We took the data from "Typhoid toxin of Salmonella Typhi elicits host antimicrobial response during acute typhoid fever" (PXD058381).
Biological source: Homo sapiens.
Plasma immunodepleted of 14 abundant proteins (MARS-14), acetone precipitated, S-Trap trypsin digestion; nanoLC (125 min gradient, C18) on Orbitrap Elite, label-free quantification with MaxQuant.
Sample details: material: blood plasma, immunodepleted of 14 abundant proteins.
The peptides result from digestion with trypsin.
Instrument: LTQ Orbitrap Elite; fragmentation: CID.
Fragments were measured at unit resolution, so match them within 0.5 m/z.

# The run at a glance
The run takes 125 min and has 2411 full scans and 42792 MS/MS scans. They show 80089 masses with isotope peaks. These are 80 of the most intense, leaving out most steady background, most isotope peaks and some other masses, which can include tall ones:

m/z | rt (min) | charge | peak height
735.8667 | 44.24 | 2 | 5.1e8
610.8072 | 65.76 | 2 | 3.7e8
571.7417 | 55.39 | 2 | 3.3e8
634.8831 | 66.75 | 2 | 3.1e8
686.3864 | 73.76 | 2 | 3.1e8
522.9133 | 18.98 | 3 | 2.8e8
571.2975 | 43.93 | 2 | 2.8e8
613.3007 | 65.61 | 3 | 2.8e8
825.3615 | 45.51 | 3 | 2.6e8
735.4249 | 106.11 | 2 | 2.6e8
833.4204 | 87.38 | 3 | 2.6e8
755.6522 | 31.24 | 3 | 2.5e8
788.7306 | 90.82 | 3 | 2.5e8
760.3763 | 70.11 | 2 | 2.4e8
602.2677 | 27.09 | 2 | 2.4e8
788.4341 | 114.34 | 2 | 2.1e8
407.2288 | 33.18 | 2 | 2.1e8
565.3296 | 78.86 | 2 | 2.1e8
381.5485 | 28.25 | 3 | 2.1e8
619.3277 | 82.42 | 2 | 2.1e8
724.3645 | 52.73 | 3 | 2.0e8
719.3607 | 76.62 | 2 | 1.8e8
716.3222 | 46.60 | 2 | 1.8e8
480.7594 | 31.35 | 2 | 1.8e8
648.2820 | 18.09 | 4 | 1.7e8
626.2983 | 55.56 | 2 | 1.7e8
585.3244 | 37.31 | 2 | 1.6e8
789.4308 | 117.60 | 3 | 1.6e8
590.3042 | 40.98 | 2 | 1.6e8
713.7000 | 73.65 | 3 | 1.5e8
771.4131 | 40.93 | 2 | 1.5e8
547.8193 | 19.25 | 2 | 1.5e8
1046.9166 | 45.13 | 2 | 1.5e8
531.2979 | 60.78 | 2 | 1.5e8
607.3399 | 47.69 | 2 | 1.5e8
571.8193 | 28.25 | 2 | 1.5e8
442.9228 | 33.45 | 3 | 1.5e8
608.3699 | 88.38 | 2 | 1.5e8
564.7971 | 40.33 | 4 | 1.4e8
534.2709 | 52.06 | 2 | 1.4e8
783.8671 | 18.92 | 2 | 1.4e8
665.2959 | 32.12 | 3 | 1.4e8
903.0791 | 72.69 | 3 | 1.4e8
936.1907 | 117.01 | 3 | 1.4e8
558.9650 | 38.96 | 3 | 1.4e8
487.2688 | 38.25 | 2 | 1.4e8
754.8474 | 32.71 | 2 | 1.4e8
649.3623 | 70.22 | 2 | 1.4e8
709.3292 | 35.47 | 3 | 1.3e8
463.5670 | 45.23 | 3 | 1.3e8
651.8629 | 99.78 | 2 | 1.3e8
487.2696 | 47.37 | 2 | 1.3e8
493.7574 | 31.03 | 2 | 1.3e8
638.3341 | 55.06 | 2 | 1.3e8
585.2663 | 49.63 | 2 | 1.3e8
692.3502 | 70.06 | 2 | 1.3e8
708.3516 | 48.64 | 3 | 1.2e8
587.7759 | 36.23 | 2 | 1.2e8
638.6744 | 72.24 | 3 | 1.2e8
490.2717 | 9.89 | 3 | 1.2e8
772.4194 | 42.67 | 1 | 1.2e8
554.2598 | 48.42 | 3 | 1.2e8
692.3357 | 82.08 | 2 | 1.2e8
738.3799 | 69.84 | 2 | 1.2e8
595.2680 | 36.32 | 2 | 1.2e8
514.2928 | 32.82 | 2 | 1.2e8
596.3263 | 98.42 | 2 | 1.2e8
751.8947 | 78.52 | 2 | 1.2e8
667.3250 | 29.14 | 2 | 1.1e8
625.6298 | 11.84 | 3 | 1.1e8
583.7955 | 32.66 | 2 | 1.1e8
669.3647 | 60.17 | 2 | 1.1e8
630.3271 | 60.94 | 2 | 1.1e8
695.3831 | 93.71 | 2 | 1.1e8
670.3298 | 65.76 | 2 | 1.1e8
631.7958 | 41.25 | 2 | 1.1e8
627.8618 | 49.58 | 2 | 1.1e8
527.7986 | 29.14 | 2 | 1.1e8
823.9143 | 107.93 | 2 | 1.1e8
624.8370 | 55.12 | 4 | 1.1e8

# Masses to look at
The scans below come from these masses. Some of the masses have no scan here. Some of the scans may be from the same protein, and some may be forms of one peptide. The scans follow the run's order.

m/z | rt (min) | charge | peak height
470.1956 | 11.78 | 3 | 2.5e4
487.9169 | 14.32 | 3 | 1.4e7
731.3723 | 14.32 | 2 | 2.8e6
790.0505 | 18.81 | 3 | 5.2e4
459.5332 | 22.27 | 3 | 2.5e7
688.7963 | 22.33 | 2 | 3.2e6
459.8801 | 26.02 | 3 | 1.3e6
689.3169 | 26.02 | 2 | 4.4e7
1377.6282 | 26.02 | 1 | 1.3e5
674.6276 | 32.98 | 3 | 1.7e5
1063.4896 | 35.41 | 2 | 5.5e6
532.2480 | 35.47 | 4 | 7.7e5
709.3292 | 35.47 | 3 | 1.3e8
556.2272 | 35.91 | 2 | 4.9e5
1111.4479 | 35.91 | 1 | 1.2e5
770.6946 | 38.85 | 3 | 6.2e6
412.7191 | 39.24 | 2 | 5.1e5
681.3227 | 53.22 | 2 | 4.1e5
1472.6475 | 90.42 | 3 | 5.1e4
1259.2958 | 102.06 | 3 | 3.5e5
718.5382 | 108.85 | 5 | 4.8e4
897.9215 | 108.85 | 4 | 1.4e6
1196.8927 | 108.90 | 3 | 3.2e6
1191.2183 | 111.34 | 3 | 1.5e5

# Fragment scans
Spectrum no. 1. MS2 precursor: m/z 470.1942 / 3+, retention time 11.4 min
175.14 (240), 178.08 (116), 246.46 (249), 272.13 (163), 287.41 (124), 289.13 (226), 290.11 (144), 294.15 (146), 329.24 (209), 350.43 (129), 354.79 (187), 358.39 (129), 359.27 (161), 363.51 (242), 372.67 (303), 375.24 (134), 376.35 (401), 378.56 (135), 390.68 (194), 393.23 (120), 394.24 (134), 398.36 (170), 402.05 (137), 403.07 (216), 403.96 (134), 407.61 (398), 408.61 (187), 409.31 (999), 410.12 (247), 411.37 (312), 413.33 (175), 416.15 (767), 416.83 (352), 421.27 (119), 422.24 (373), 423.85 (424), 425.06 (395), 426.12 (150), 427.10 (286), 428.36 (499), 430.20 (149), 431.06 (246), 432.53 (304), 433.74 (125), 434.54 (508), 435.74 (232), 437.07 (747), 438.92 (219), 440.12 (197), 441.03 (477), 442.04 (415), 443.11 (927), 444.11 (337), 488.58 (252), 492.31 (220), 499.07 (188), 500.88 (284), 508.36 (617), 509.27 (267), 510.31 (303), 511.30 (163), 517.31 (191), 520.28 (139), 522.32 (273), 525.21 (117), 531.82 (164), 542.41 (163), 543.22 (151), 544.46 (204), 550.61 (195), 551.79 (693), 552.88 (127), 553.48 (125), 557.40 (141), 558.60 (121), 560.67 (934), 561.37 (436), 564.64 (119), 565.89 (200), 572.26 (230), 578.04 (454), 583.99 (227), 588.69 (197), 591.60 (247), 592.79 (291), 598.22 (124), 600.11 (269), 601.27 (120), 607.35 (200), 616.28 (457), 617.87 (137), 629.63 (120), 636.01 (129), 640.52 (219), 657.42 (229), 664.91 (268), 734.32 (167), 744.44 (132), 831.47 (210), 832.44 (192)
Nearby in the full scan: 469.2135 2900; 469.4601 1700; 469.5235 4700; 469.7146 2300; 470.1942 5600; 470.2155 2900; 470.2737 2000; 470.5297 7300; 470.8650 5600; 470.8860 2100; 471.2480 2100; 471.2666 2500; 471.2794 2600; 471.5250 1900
Best hit: C(cam)QSW(ox)SSM(ox)TPHR
Confidence: 85%
Also possible: another sequence or form 15%
Ion assignments: y3 (409.31), y9^2 (560.67), y7^2 (416.15), b3 or b6^2 (376.35), y4 (510.31), y6^2 (372.67), b8^2 (500.88), y3+i (410.12), y1 (175.14), y5 (657.42), b2 (289.13), y7 (831.47), y5^2 (329.24), y8^2 (517.31), b10^2 (617.87), y6 (744.44)

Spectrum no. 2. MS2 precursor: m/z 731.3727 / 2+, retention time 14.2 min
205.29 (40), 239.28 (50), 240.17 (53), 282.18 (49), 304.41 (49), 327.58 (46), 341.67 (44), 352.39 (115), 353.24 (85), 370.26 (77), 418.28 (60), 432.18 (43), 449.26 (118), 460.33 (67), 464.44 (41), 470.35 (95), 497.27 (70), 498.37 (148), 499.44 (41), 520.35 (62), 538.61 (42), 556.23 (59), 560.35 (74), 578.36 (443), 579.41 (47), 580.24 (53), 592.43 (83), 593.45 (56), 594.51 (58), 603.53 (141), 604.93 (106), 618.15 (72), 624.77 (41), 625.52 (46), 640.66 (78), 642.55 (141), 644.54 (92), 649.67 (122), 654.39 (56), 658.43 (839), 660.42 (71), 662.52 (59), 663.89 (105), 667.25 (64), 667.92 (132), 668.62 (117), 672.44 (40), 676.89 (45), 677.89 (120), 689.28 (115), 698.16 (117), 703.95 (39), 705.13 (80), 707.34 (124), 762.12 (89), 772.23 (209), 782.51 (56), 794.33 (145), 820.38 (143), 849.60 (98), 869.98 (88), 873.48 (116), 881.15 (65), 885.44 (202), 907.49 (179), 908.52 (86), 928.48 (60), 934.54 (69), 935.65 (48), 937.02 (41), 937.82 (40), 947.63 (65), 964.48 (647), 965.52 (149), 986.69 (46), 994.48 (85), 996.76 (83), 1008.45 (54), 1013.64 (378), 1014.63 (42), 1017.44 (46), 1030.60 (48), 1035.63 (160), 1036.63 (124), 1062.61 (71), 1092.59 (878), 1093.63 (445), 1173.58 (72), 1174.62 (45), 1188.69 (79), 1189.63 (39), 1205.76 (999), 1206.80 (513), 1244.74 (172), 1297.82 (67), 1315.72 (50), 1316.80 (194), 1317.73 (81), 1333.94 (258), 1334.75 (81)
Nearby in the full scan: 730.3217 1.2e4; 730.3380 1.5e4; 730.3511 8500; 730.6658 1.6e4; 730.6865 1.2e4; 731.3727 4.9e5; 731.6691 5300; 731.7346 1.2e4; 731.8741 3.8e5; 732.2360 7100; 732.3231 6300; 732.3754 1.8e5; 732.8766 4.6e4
Best hit: KQLGAGSIEEC(cam)AAK
Confidence: 99%
Ion assignments: y12 (1205.76), y11 (1092.59), b13^2 or y13-H2O^2 (658.43), y9 (964.48), y12+i (1206.80), y11+i (1093.63), y5 (578.36), b10 (1013.64), y13 (1333.94), y13-NH3 (1316.80), y8 (907.49), b12 (1244.74), y10 (1035.63), y9+i (965.52), b5 (498.37), y7 (820.38), b7 (642.55), y12^2 (603.53), y10+i (1036.63), y6 (707.34), y4 (449.26), b3-H2O (352.39), a5 (470.35), y8+i (908.52), y13-NH3+i (1317.73), y13+i (1334.75), y12-NH3 (1188.69), b3 (370.26), y5-H2O (560.35), b11 (1173.58), b13-H2O (1297.82), b2-NH3 (240.17), b2-H2O (239.28), y5+i (579.41), b7-NH3 (625.52), b11+i (1174.62), b10+i (1014.63), b5+i (499.44), y12-NH3+i (1189.63)

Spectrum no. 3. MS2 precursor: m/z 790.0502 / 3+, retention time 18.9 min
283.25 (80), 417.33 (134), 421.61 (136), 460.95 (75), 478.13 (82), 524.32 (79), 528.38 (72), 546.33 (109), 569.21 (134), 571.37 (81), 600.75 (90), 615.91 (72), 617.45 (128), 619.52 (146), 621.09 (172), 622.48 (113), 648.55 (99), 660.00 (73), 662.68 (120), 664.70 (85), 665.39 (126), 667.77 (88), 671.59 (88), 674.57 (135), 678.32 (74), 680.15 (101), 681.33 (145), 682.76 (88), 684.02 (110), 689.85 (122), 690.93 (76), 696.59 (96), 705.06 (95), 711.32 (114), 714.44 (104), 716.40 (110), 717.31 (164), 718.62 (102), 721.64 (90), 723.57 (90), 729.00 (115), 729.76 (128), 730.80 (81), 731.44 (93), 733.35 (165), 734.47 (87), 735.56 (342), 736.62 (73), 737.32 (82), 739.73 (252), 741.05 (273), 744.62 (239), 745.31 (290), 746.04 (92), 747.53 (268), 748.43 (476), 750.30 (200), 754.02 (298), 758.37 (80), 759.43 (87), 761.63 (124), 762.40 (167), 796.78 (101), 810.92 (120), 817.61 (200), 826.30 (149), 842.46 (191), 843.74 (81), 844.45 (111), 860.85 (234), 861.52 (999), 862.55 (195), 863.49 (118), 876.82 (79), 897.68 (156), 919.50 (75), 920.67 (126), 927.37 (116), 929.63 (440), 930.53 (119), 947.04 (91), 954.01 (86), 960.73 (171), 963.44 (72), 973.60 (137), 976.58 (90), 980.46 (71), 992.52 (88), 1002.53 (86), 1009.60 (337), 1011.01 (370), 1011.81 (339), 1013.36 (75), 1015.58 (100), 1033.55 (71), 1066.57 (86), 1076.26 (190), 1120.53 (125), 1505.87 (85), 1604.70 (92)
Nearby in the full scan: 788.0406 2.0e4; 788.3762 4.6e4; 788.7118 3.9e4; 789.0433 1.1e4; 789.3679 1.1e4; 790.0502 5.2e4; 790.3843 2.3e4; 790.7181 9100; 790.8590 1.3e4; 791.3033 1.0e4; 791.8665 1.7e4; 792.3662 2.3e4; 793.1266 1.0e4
Best hit: AFQYHSKEQQC(cam)VIMAENRK as its M+1 isotope
Confidence: 50%
Also possible: AFQ(deam)YHSKEQQC(cam)VIMAENRK 35%; another sequence or form 15%
Ion assignments, assuming the first: y7 (861.52), y6 (748.43), y15^2 (929.63), y16^2 (1011.01), y13^2 (817.61), y8 (960.73), y17^3 or b6-NH3 (717.31), b8-H2O (973.60), y3 (417.33), y5 (617.45), y9 (1120.53), b7-H2O or y7-NH3 (844.45), b6-H2O (716.40), y4 (546.33), y6-NH3 (731.44), y12 (1505.87), y4-H2O (528.38), a8 (963.44)

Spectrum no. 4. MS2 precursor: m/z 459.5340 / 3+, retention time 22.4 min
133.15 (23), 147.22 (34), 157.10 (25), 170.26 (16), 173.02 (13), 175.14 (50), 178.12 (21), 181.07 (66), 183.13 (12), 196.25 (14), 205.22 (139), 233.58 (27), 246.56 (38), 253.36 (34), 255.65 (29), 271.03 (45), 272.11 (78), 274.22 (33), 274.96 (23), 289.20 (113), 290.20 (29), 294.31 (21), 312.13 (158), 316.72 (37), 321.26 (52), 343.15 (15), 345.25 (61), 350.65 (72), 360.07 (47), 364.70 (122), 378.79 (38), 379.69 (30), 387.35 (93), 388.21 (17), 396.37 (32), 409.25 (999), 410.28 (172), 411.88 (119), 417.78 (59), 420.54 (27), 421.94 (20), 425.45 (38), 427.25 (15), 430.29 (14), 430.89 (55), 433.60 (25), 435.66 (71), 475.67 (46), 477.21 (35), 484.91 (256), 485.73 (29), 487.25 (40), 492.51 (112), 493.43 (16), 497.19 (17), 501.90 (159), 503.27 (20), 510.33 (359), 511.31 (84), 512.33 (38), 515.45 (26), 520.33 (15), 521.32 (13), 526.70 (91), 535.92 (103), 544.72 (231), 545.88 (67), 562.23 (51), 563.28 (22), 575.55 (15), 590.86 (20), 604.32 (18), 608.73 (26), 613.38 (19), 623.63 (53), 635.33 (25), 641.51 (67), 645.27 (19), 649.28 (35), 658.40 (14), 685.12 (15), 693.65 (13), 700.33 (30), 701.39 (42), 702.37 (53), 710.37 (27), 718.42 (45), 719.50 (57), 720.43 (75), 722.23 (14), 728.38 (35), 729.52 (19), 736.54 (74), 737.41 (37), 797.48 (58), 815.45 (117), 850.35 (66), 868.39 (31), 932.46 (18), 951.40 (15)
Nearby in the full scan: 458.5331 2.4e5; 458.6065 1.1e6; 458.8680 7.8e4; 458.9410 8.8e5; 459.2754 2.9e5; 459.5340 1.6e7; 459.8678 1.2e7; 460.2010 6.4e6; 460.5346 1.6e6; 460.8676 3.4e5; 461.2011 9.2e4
Relative to scan 1, the neutral mass is about 31.98 Da lighter. Recurring here: that scan's b2, y1, y3 and y4. Moved by the same mass, divided by the ion's charge: that scan's b8^2 to 484.91, y9^2 to 544.72.
Best hit: C(cam)QSWSSMTPHR
Confidence: 99%
Ion assignments: y3 (409.25), y4 (510.33), b8^2 (484.91), y9^2 (544.72), y3+i (410.28), y2 or y5-H2O^2 (312.13), y3^2 (205.22), y6^2 (364.70), y7 (815.45), b2 (289.20), y8-H2O^2 (492.51), y9-H2O^2 (535.92), y4+i (511.31), b2-NH3 (272.11), y5^2 (321.26), b4 (562.23), y1 (175.14), b5 (649.28), y6 (728.38), a1 (133.15), b4+i (563.28), y6+i (729.52)

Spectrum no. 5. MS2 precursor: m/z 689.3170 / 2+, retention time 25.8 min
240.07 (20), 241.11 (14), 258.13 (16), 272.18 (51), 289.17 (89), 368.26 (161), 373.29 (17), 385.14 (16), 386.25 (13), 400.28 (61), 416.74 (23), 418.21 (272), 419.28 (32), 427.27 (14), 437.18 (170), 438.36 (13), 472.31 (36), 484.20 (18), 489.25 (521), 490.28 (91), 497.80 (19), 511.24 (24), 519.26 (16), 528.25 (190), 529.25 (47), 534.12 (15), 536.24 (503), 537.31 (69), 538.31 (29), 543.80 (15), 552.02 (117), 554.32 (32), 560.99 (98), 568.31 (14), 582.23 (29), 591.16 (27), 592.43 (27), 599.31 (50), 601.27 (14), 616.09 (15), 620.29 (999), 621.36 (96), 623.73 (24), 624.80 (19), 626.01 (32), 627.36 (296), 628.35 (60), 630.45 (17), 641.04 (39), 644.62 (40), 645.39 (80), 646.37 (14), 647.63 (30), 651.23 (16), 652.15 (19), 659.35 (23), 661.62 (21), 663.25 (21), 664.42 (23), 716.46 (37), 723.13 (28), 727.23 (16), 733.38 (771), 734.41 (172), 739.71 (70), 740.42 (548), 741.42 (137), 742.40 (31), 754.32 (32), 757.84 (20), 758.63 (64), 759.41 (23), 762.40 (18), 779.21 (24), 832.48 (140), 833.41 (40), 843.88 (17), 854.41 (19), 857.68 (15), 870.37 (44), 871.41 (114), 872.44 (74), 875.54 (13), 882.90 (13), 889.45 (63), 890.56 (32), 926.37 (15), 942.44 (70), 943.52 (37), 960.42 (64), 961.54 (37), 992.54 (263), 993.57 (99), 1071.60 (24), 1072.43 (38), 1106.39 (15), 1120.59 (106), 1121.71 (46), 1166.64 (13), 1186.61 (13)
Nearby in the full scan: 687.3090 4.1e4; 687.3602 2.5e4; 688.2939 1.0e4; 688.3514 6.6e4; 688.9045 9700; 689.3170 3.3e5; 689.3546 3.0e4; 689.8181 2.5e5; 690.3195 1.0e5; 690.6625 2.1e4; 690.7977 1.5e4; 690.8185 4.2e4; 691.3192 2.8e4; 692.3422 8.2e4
Best hit: EQQC(cam)VIMAENR
Confidence: 99%
Ion assignments: y5 (620.29), y6 (733.38), b6-H2O (740.42), y4 (489.25), b5-H2O (627.36), y3 (418.21), y8 (992.54), b4-H2O (528.25), y6+i (734.41), b3-H2O (368.26), y7 (832.48), b6-H2O+i (741.42), y9-H2O^2 (552.02), b7-H2O (871.41), y9 (1120.59), y8+i (993.57), y9^2 (560.99), y5+i (621.36), y4+i (490.28), y2 (289.17), b5 (645.39), b8-H2O (942.44), b8 (960.42), b7 (889.45), y3-H2O (400.28), y2-NH3 (272.18), y9+i (1121.71), y7+i (833.41), b9-NH3 (1072.43), b8+i (961.54), y4-NH3 (472.31), b7+i (890.56), y3+i (419.28), y7^2 (416.74), b5+i (646.37)

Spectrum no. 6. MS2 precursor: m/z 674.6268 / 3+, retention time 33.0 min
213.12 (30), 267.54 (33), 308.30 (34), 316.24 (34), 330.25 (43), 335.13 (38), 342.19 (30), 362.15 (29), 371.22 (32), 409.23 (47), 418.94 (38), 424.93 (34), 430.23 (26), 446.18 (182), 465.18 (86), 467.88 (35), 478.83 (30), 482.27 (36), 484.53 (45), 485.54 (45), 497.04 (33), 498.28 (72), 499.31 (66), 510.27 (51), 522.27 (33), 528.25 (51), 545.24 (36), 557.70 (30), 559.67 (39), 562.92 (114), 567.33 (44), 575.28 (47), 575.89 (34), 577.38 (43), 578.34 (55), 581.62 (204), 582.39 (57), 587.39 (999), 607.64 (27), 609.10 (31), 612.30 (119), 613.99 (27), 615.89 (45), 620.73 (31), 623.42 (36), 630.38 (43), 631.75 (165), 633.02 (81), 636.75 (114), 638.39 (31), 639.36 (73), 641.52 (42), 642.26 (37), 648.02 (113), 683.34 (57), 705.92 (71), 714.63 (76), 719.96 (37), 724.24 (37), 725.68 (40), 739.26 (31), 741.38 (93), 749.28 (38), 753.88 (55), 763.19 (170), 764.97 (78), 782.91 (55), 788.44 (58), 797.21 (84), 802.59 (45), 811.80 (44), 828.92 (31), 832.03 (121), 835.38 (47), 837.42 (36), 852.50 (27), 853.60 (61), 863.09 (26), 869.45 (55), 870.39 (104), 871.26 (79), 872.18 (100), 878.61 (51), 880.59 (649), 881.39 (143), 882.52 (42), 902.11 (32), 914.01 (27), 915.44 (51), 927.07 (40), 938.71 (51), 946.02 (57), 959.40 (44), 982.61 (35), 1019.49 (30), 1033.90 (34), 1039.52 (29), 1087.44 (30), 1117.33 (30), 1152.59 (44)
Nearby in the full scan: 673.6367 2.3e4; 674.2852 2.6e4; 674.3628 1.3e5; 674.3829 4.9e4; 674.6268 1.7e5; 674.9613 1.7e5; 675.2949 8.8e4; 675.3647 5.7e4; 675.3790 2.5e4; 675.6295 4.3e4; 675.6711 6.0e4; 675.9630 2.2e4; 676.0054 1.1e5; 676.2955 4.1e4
Best hit: (fo)-FSPATHPSEGLEENYC(cam)R
Confidence: 80%
Also possible: FS(fo)PATHPSEGLEENYC(cam)R 5%
Ion assignments, assuming the first: y15^3 (587.39), y15^2 (880.59), b14^2 (763.19), y14^2 (832.03), y4 (612.30), y6 (870.39), y5 (741.38), y3 (498.28), b11 (1152.59), b9 (982.61), b10 (1039.52)

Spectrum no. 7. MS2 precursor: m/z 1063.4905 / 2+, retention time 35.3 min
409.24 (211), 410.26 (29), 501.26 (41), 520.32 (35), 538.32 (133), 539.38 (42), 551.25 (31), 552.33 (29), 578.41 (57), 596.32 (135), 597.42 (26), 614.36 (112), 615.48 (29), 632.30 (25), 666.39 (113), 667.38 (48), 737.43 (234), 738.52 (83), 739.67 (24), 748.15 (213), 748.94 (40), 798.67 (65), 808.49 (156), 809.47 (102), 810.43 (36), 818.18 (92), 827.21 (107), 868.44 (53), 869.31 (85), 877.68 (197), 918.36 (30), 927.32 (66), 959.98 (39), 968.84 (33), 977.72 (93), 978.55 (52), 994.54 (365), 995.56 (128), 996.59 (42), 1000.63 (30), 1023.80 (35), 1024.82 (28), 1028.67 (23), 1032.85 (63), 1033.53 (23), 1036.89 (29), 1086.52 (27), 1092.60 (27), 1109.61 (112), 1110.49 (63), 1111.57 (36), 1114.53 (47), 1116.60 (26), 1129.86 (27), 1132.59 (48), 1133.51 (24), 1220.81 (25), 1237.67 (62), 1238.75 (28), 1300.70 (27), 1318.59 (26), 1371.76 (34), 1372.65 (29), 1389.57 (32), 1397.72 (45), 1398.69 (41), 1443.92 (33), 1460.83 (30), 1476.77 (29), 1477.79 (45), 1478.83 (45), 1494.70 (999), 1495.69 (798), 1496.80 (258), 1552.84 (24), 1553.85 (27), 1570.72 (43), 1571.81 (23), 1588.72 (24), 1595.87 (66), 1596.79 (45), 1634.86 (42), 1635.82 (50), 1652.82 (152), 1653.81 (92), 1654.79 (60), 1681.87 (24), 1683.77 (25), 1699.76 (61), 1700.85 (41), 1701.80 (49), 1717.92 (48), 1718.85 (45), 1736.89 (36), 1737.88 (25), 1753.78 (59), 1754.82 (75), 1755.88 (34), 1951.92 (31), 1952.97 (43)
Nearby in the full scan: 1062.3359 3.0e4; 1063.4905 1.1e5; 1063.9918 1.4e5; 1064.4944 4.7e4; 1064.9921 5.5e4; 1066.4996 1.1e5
Best hit: ATTVTGTPC(cam)QDWAAQEPHR
Confidence: 99%
Ion assignments: y12 (1494.70), y12+i (1495.69), y8 (994.54), y6 (737.43), y12^2 (748.15), y3 (409.24), y15^2 (877.68), y7 (808.49), y14 (1652.82), y4 (538.32), y8+i (995.56), y5 (666.39), b7-H2O (614.36), y9 (1109.61), y14^2 (827.21), y7+i (809.47), y17^2 (977.72), y14+i (1653.81), y14-H2O^2 (818.18), y6+i (738.52), y15+i (1754.82), y13 (1595.87), y9+i (1110.49), y10 (1237.67), b16-H2O (1699.76), y15 (1753.78), y14-NH3 (1635.82), b11 (1132.59), b16 (1717.92), y5+i (667.38), b11-H2O (1114.53), y11 (1397.72), b16+i (1718.85), y13+i (1596.79), b18+i (1952.97), b15-H2O (1570.72), y14-H2O (1634.86), y4+i (539.38), y11+i (1398.69), y15-NH3 (1736.89), y4-H2O (520.32), b13 (1389.57), b18 (1951.92), b14 (1460.83), b7-H2O+i (615.48), y3+i (410.26), y12-H2O (1476.77), y10+i (1238.75), b12-H2O (1300.70), y9-NH3 (1092.60), b12 (1318.59), b7 (632.30), y15-NH3+i (1737.88), b15 (1588.72), b11+i (1133.51)

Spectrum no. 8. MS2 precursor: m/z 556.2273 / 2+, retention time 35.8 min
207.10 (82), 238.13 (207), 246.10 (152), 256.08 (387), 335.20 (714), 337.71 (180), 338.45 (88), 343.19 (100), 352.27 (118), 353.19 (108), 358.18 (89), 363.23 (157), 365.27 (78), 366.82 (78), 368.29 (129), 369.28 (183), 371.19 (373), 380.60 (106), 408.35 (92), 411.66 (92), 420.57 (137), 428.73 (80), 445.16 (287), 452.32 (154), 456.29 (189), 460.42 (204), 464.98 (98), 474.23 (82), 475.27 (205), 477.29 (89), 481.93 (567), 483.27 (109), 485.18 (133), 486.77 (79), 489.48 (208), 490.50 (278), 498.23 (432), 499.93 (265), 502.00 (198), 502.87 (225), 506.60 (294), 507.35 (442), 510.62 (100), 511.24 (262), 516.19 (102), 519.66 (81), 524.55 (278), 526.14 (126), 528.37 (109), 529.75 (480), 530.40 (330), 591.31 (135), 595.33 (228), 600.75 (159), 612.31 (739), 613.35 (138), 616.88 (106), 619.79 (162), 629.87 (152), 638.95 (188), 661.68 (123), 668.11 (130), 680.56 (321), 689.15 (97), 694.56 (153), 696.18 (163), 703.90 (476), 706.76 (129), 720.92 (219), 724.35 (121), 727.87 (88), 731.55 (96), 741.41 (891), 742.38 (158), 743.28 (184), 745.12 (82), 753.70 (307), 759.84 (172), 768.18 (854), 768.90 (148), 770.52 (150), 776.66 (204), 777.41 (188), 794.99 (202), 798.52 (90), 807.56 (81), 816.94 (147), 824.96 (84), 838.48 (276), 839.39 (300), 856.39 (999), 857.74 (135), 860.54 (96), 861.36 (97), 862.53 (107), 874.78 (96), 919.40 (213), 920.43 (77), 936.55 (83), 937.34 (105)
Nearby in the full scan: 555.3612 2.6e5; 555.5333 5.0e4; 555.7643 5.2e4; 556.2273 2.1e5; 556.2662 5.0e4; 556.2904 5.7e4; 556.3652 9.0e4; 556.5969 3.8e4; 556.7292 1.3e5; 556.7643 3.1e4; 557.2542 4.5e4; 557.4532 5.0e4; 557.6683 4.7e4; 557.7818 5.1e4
Best hit: (fo)-NLDENYC(cam)R
Confidence: 85%
Also possible: another sequence or form 15%
Ion assignments: y6 (856.39), y5 (741.41), y4 (612.31), y2 (335.20), y3 (498.23), b2 (256.08), b3 (371.19), b7-H2O (919.40), b2-H2O (238.13), b6 (777.41), y5+i (742.38), y4+i (613.35), y5-NH3 (724.35), b7 (937.34), a3 (343.19)

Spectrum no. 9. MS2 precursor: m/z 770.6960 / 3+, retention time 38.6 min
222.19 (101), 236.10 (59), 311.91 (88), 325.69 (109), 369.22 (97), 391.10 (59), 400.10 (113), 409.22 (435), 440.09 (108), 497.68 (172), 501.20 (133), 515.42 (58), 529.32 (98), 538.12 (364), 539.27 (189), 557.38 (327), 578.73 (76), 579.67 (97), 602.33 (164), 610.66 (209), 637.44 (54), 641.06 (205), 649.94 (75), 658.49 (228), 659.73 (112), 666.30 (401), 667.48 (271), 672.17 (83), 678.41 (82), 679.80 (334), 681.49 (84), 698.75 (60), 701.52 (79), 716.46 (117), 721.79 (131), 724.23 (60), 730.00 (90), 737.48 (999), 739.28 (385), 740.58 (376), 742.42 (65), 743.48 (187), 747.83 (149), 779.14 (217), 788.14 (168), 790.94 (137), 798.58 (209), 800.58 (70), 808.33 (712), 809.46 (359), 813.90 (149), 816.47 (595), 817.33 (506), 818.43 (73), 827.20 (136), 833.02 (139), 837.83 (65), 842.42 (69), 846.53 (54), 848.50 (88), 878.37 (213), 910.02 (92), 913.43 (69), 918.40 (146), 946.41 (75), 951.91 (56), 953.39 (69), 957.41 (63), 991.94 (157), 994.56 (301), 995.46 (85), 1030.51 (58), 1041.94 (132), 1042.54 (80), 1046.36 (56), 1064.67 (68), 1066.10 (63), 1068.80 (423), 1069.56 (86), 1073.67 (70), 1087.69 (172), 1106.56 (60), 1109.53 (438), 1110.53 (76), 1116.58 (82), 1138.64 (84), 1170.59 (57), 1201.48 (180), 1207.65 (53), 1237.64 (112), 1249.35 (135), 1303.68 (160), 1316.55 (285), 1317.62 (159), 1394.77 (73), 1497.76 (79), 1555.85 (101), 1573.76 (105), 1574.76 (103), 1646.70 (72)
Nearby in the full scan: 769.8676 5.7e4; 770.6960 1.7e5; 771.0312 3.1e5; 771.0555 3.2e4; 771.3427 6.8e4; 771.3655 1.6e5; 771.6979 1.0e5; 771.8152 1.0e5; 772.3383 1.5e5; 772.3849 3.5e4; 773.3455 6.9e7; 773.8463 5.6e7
Relative to scan 7, this peptide measures about 184.10 Da heavier. The peaks in common include that scan's y5, y6, y7, y8, y9, y10, y12^2 and y14^2. Shifted by that mass: scan 7's b7 to 816.47 (b8 here), b11 to 1316.55 (b12 here), b13 to 1573.76 (b14 here).
Best hit: (fo)-RATTVTGTPC(cam)QDWAAQEPHR
Confidence: 55%
Also possible: RATT(fo)VTGTPC(cam)QDWAAQEPHR 20%; RAT(fo)TVTGTPC(cam)QDWAAQEPHR 10%
Ion assignments, assuming the first: y6 (737.48), y7 (808.33), b8 (816.47), y9 (1109.53), y3 (409.22), b19^2 (1068.80), y5 (666.30), y4 (538.12), y7+i (809.46), b5 (557.38), y8 (994.56), b12 (1316.55), b6 (658.49), y13^2 (798.58), b11 (1201.48), y8^2 (497.68), b12+i (1317.62), y12^2 (747.83), b15-H2O^2 (813.90), y14^2 (827.20), y10 (1237.64), b14 (1573.76), b14+i (1574.76), y6^2 (369.22), y8+i (995.46), y9+i (1110.53), b12-H2O^2 (649.94), b10 (1073.67), b9 (913.43)

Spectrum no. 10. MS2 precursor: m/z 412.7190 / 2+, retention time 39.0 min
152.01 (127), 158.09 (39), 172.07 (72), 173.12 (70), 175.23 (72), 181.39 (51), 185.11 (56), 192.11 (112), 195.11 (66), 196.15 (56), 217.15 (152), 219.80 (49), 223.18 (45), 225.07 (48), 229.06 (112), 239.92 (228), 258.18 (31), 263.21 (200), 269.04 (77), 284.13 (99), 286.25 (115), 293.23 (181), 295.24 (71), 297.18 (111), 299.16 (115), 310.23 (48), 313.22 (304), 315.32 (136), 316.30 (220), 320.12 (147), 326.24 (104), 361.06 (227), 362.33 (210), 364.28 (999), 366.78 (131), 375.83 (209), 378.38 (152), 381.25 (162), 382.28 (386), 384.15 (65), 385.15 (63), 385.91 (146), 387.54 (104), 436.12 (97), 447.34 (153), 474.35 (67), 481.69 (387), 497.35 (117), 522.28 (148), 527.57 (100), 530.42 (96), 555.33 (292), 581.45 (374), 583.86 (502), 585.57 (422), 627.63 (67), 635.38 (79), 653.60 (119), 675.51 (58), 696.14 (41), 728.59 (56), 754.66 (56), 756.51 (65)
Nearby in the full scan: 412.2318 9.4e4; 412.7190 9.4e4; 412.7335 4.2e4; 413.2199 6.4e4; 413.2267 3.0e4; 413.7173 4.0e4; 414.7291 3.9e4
Best hit: not identified

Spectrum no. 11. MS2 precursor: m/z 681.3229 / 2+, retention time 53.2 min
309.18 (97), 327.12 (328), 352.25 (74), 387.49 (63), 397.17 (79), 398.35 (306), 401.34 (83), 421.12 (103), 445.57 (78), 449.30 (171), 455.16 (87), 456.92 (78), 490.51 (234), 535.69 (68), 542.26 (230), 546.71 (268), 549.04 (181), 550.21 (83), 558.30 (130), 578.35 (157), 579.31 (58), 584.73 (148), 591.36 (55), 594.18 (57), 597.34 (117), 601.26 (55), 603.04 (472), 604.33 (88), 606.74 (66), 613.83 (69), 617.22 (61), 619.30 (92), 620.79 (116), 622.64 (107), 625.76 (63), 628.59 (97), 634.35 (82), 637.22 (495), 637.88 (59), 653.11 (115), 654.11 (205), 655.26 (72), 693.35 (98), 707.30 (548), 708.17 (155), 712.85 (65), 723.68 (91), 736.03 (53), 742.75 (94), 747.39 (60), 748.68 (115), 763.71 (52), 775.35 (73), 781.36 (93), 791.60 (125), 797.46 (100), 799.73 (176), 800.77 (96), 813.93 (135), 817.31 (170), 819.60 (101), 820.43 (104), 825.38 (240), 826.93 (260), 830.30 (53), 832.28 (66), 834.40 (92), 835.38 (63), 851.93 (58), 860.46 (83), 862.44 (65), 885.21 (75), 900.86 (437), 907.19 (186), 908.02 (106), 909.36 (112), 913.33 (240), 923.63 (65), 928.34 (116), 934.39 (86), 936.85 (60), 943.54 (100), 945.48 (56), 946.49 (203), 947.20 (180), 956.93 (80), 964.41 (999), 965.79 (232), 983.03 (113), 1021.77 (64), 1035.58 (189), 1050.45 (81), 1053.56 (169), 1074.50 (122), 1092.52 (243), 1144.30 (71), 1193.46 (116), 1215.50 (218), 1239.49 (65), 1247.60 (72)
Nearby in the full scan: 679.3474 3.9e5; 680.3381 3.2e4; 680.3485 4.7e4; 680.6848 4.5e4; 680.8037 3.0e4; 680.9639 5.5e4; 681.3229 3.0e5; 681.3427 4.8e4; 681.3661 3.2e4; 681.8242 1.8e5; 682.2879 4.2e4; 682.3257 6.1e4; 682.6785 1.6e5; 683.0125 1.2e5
Relative to scan 2, this peptide measures about 100.10 Da lighter. The peaks in common include that scan's y4, y5, y6, y7, y9, y10, y11 and y12^2. Moved by the same mass: that scan's b5 to 398.35 (b4 here), b7 to 542.26 (b6 here), b10 to 913.33 (b9 here).
Best hit: (fo)-QLGAGSIEEC(cam)AAK
Confidence: 90%
Ion assignments: y9 (964.41), y6 (707.30), y12^2 (603.04), b3 (327.12), b4 (398.35), y11^2 (546.71), y11 (1092.52), b9 (913.33), b6 (542.26), b12 (1215.50), y10 (1035.58), y4 (449.30), y5 (578.35), y6+i (708.17), y11-H2O (1074.50), y7 (820.43), b3-H2O (309.18), b5 (455.16), y5+i (579.31)

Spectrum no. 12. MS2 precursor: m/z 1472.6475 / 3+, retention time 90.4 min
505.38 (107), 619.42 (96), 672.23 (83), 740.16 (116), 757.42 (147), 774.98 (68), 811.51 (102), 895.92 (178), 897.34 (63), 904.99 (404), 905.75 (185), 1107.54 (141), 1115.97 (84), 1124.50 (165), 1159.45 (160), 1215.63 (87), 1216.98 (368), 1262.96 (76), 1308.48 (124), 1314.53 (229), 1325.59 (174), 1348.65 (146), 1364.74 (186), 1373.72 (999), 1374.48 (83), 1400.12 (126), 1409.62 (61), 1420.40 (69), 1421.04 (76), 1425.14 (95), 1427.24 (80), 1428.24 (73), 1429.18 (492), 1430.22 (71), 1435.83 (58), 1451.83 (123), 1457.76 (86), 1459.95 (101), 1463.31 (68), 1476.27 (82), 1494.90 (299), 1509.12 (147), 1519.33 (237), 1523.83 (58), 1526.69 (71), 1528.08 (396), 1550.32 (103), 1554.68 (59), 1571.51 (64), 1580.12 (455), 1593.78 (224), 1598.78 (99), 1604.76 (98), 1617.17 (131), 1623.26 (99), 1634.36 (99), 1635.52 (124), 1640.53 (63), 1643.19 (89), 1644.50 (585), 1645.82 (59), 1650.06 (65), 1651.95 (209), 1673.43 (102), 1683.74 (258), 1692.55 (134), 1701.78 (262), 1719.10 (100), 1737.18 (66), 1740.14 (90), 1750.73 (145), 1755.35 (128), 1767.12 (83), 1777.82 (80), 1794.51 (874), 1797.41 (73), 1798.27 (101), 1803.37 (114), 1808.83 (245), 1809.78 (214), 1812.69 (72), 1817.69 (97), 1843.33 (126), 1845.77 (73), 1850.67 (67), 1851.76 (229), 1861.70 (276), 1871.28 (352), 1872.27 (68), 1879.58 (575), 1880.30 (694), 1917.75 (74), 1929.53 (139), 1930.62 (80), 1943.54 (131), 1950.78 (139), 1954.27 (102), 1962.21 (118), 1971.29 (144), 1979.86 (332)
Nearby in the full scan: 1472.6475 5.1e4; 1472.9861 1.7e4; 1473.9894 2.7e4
Best hit: EEVVTVGNSVNEGLNQ(deam)PTDDSC(cam)FDPYTVSHYAVGDEWER
Confidence: 30%
Also possible: EEVVTVGNSVNEGLNQPTDDSC(cam)FDPYTVSHYAVGDEWER as its M+1 isotope 25%; EEVVTVGNSVNEGLN(deam)QPTDDSC(cam)FDPYTVSHYAVGDEWER 25%; another sequence or form 20%
Ion assignments, assuming the first: y23^2 (1373.72), y31^2 (1794.51), y33^2 (1880.30), y28^2 (1644.50), y24-H2O^2 (1429.18), y27^2 (1580.12), y15^2 (904.99), y20^2 (1216.98), y33-H2O^2 (1871.28), y29^2 (1701.78), y15 (1808.83), b13 (1314.53), y32^2 or b18-NH3 (1851.76), y15+i (1809.78), y23-H2O^2 (1364.74), y9 (1124.50), y19^2 (1159.45), y11 (1348.65), y4 (619.42), y18^2 (1115.97), b27-H2O^2 (1476.27), y13^2 (774.98), b9-H2O (897.34), b14-H2O (1409.62), b15-H2O (1523.83)

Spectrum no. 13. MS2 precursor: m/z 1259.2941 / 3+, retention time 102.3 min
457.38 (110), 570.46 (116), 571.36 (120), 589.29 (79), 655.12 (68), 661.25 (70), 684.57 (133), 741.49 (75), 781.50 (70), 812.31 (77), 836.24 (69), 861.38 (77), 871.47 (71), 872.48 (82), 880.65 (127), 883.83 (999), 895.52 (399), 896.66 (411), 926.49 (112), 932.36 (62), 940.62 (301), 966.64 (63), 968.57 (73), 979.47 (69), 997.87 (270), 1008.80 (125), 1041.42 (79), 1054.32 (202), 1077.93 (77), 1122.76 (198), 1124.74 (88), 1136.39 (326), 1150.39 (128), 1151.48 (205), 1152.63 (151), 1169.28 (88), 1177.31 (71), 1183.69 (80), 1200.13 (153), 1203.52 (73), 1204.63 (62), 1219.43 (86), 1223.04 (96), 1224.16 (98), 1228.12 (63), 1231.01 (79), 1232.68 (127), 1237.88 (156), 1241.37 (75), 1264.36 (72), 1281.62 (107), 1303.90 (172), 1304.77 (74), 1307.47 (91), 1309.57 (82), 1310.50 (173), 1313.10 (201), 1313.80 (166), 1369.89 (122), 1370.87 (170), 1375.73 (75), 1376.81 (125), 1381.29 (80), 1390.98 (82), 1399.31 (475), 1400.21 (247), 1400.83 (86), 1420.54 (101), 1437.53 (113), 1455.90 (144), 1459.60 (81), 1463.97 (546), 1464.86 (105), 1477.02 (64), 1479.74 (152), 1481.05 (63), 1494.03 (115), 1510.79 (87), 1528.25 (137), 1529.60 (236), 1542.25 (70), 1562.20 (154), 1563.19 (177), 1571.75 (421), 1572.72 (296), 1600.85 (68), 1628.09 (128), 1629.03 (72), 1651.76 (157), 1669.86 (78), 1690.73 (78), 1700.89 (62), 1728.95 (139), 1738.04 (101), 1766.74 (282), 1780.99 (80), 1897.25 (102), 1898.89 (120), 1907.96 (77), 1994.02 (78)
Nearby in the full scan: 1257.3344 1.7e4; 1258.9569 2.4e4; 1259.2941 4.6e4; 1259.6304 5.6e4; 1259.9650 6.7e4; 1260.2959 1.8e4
Best hit: VEYELSEEGDEPQYLDLPSTATSVN(deam)IPDLLPGRK
Confidence: 85%
Also possible: another sequence or form 15%
Ion assignments: y17^2 (883.83), y27^2 (1463.97), y26^2 (1399.31), y29^2 (1571.75), y8 (895.52), y21^2 (1136.39), y18^2 (940.62), y19^2 (997.87), b10 (1151.48), b18^2 or y20^2 (1054.32), y24^2 (1313.10), y25^2 (1370.87), y22^2 (1200.13), b10+i (1152.63), y28^2 (1528.25), y9 (1008.80), y5 (570.46), y4 (457.38), y12 (1309.57), b21^2 (1183.69), y16 (1669.86), b25-H2O^2 (1375.73), y14^2 (741.49), y7-NH3 (781.50), b8 (979.47)

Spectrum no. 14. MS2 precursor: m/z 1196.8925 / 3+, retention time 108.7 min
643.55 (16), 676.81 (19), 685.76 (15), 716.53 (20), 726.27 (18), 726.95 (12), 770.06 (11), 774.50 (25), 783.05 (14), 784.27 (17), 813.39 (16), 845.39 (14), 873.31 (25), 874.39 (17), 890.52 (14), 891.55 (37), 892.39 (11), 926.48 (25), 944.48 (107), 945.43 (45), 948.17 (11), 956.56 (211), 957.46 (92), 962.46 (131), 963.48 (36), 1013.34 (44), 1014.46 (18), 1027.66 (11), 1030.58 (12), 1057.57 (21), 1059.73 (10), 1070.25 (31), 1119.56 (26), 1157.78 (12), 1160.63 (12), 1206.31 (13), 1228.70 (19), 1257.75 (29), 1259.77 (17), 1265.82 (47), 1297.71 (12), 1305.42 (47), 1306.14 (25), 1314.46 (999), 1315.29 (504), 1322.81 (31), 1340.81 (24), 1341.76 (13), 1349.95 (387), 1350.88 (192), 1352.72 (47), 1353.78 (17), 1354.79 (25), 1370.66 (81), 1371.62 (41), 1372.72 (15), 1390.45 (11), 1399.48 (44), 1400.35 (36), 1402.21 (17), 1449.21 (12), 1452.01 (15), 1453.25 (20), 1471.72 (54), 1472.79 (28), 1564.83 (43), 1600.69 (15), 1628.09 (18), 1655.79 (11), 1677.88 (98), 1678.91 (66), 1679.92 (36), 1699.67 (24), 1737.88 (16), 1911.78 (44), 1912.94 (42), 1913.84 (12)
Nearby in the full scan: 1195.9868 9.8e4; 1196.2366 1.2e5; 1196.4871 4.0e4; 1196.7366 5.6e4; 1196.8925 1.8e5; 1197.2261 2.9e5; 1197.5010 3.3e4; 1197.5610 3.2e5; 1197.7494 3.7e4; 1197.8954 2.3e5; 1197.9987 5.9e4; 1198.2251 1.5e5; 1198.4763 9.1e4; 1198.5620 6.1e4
Best hit: C(cam)SGTEASVVAPPPVVLLPDVETPSEEDC(cam)MFGNGK
Confidence: 90%
Ion assignments: y24^2 (1314.46), y25^2 (1349.95), y17^2 (956.56), b10 (962.46), b10-H2O (944.48), b17 (1677.88), y12 (1370.66), b17+i (1678.91), y13 (1471.72), b14 (1352.72), y23^2 (1265.82), b10-H2O+i (945.43), y17 (1911.78), y26^2 (1399.48), b16 (1564.83), y17+i (1912.94), y12+i (1371.62), b9 (891.55), b10+i (963.48), b25-H2O^2 (1257.75), y13+i (1472.79), y15 (1699.67), y25-H2O^2 (1340.81), y9 (1057.57), b14+i (1353.78), b9+i (892.39)

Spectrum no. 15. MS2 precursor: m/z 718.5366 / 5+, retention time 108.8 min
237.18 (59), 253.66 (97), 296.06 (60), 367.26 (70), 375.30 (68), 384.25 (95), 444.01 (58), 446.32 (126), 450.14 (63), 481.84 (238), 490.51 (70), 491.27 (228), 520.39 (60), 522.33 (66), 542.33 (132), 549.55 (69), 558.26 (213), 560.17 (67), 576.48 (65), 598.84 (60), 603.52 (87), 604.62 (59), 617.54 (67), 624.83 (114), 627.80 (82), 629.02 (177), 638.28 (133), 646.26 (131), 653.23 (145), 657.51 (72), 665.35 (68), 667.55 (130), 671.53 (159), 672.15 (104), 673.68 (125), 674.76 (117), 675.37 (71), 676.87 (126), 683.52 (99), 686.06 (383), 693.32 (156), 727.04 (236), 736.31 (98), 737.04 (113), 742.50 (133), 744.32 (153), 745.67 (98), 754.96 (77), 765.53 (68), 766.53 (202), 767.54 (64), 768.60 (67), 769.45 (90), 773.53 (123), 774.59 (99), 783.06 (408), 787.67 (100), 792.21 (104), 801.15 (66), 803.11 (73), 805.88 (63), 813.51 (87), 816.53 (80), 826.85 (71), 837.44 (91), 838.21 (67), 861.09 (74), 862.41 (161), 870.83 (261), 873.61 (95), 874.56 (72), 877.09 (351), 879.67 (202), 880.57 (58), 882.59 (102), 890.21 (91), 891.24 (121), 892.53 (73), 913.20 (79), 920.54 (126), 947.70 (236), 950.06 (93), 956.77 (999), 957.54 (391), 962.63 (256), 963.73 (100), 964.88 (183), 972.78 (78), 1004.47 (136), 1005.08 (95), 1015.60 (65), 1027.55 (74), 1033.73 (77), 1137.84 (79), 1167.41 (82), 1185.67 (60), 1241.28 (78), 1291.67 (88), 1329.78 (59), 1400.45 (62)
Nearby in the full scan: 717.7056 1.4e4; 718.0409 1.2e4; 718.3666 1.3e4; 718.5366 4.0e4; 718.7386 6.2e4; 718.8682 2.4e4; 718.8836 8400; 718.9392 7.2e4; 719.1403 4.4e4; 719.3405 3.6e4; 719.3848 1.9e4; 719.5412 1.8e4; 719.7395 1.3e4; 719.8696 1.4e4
Same neutral mass as scan 14, at another charge and at about the same time. The peaks in common include scan 14's b9, b10 and y17^2.
Best hit: C(cam)SGTEASVVAPPPVVLLPDVETPSEEDC(cam)MFGNGK
Confidence: 90%
Ion assignments: y17^2 (956.77), b16^2 (783.06), y12^2 (686.06), b10 (962.63), b7 (693.32), y6 (653.23), b9 (891.24), b8 (792.21), b10+i (963.73), y13^2 (736.31), y7 (813.51), b7-H2O (675.37), a7 (665.35), y4 (375.30), y5 (522.33)

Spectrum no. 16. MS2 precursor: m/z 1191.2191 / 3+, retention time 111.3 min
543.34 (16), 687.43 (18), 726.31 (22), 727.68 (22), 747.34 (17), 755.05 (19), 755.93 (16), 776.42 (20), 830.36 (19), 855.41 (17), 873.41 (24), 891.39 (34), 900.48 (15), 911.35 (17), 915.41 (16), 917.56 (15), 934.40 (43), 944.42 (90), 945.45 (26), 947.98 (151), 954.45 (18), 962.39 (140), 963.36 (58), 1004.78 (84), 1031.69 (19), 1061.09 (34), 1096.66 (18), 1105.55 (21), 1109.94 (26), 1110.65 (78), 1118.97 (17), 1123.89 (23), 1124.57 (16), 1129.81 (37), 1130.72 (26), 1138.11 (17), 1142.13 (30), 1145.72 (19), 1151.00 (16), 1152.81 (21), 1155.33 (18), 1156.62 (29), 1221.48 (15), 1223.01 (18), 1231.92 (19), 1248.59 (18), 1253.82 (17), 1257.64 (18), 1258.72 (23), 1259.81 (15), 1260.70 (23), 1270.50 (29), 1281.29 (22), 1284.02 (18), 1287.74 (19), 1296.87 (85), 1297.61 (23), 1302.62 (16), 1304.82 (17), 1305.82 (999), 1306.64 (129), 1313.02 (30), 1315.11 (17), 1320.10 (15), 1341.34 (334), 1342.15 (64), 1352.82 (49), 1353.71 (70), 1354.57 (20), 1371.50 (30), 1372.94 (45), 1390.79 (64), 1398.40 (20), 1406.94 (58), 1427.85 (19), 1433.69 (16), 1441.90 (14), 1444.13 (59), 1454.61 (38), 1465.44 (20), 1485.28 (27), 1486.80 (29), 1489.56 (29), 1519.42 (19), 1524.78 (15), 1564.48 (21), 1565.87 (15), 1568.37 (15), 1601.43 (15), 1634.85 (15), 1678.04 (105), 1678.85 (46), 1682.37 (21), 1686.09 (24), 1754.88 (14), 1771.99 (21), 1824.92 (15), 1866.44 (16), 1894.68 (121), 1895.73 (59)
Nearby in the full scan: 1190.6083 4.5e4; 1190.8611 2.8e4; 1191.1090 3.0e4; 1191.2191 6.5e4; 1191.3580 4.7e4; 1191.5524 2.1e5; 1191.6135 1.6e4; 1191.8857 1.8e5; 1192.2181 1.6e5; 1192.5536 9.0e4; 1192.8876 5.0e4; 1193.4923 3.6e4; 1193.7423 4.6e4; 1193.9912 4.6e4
Best hit: C(cam)SGTEASVVAPPPVVLLPDVETPSEEDC(cam)MFGN(-nh3)GK
Confidence: 35%
Also possible: another sequence or form 65%
Ion assignments: y24^2 (1305.82), y25^2 (1341.34), y17^2 (947.98), b10 (962.39), y17 (1894.68), b17 (1678.04), b10-H2O (944.42), y24-H2O^2 (1296.87), y18^2 (1004.78), y12 (1353.71), y26^2 (1390.79), y17+i (1895.73), b10+i (963.36), b14 (1352.82), b17+i (1678.85), y13 (1454.61), b9 (891.39), y19^2 (1061.09), b12 (1156.62), b10-H2O+i (945.45), b9-H2O (873.41), y12+i (1354.57)

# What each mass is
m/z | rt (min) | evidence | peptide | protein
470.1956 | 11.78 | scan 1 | C(cam)QSW(ox)SSM(ox)TPHR | PLG (or a close relative)
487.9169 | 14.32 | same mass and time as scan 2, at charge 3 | KQLGAGSIEEC(cam)AAK | PLG
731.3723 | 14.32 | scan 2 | KQLGAGSIEEC(cam)AAK | PLG
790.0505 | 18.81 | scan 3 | AFQYHSKEQQC(cam)VIMAENRK as its M+1 isotope (uncertain) | PLG (or a close relative)
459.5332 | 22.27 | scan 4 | C(cam)QSWSSMTPHR | PLG (or a close relative)
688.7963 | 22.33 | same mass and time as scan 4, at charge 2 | C(cam)QSWSSMTPHR | PLG (or a close relative)
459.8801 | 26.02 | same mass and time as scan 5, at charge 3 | EQQC(cam)VIMAENR | PLG (or a close relative)
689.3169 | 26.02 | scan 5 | EQQC(cam)VIMAENR | PLG (or a close relative)
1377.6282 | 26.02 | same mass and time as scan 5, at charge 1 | EQQC(cam)VIMAENR | PLG (or a close relative)
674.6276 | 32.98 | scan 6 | (fo)-FSPATHPSEGLEENYC(cam)R (site uncertain) | PLG
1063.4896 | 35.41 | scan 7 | ATTVTGTPC(cam)QDWAAQEPHR | PLG
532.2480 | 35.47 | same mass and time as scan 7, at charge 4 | ATTVTGTPC(cam)QDWAAQEPHR | PLG
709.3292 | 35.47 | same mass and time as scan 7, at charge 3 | ATTVTGTPC(cam)QDWAAQEPHR | PLG
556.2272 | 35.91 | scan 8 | (fo)-NLDENYC(cam)R | PLG
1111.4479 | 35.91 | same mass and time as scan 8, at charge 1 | (fo)-NLDENYC(cam)R | PLG
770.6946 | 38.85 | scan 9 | (fo)-RATTVTGTPC(cam)QDWAAQEPHR (site uncertain) | PLG
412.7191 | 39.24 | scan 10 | unassigned | -
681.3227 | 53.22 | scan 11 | (fo)-QLGAGSIEEC(cam)AAK | PLG
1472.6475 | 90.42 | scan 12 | EEVVTVGNSVNEGLNQ(deam)PTDDSC(cam)FDPYTVSHYAVGDEWER (only a guess) | FN1, if the peptide is right
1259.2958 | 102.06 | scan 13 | VEYELSEEGDEPQYLDLPSTATSVN(deam)IPDLLPGRK | FN1
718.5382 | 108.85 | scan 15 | C(cam)SGTEASVVAPPPVVLLPDVETPSEEDC(cam)MFGNGK | PLG
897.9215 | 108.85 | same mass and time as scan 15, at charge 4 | C(cam)SGTEASVVAPPPVVLLPDVETPSEEDC(cam)MFGNGK | PLG
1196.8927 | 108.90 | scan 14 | C(cam)SGTEASVVAPPPVVLLPDVETPSEEDC(cam)MFGNGK | PLG
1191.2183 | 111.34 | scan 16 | C(cam)SGTEASVVAPPPVVLLPDVETPSEEDC(cam)MFGN(-nh3)GK (only a guess) | PLG, if the peptide is right

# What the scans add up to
- Scans 1, 2, 3, 4, 5, 6, 7, 8, 9, 11, 14 and 15: 10 peptides of Plasminogen (PLG, P00747). These scans cover residues 39-52, 63-81, 137-153, 318-325, 398-408, 454-487 and 493-512 of its 810 residues. 3 of the peptides could also come from a close relative. Scan 16 may belong here too.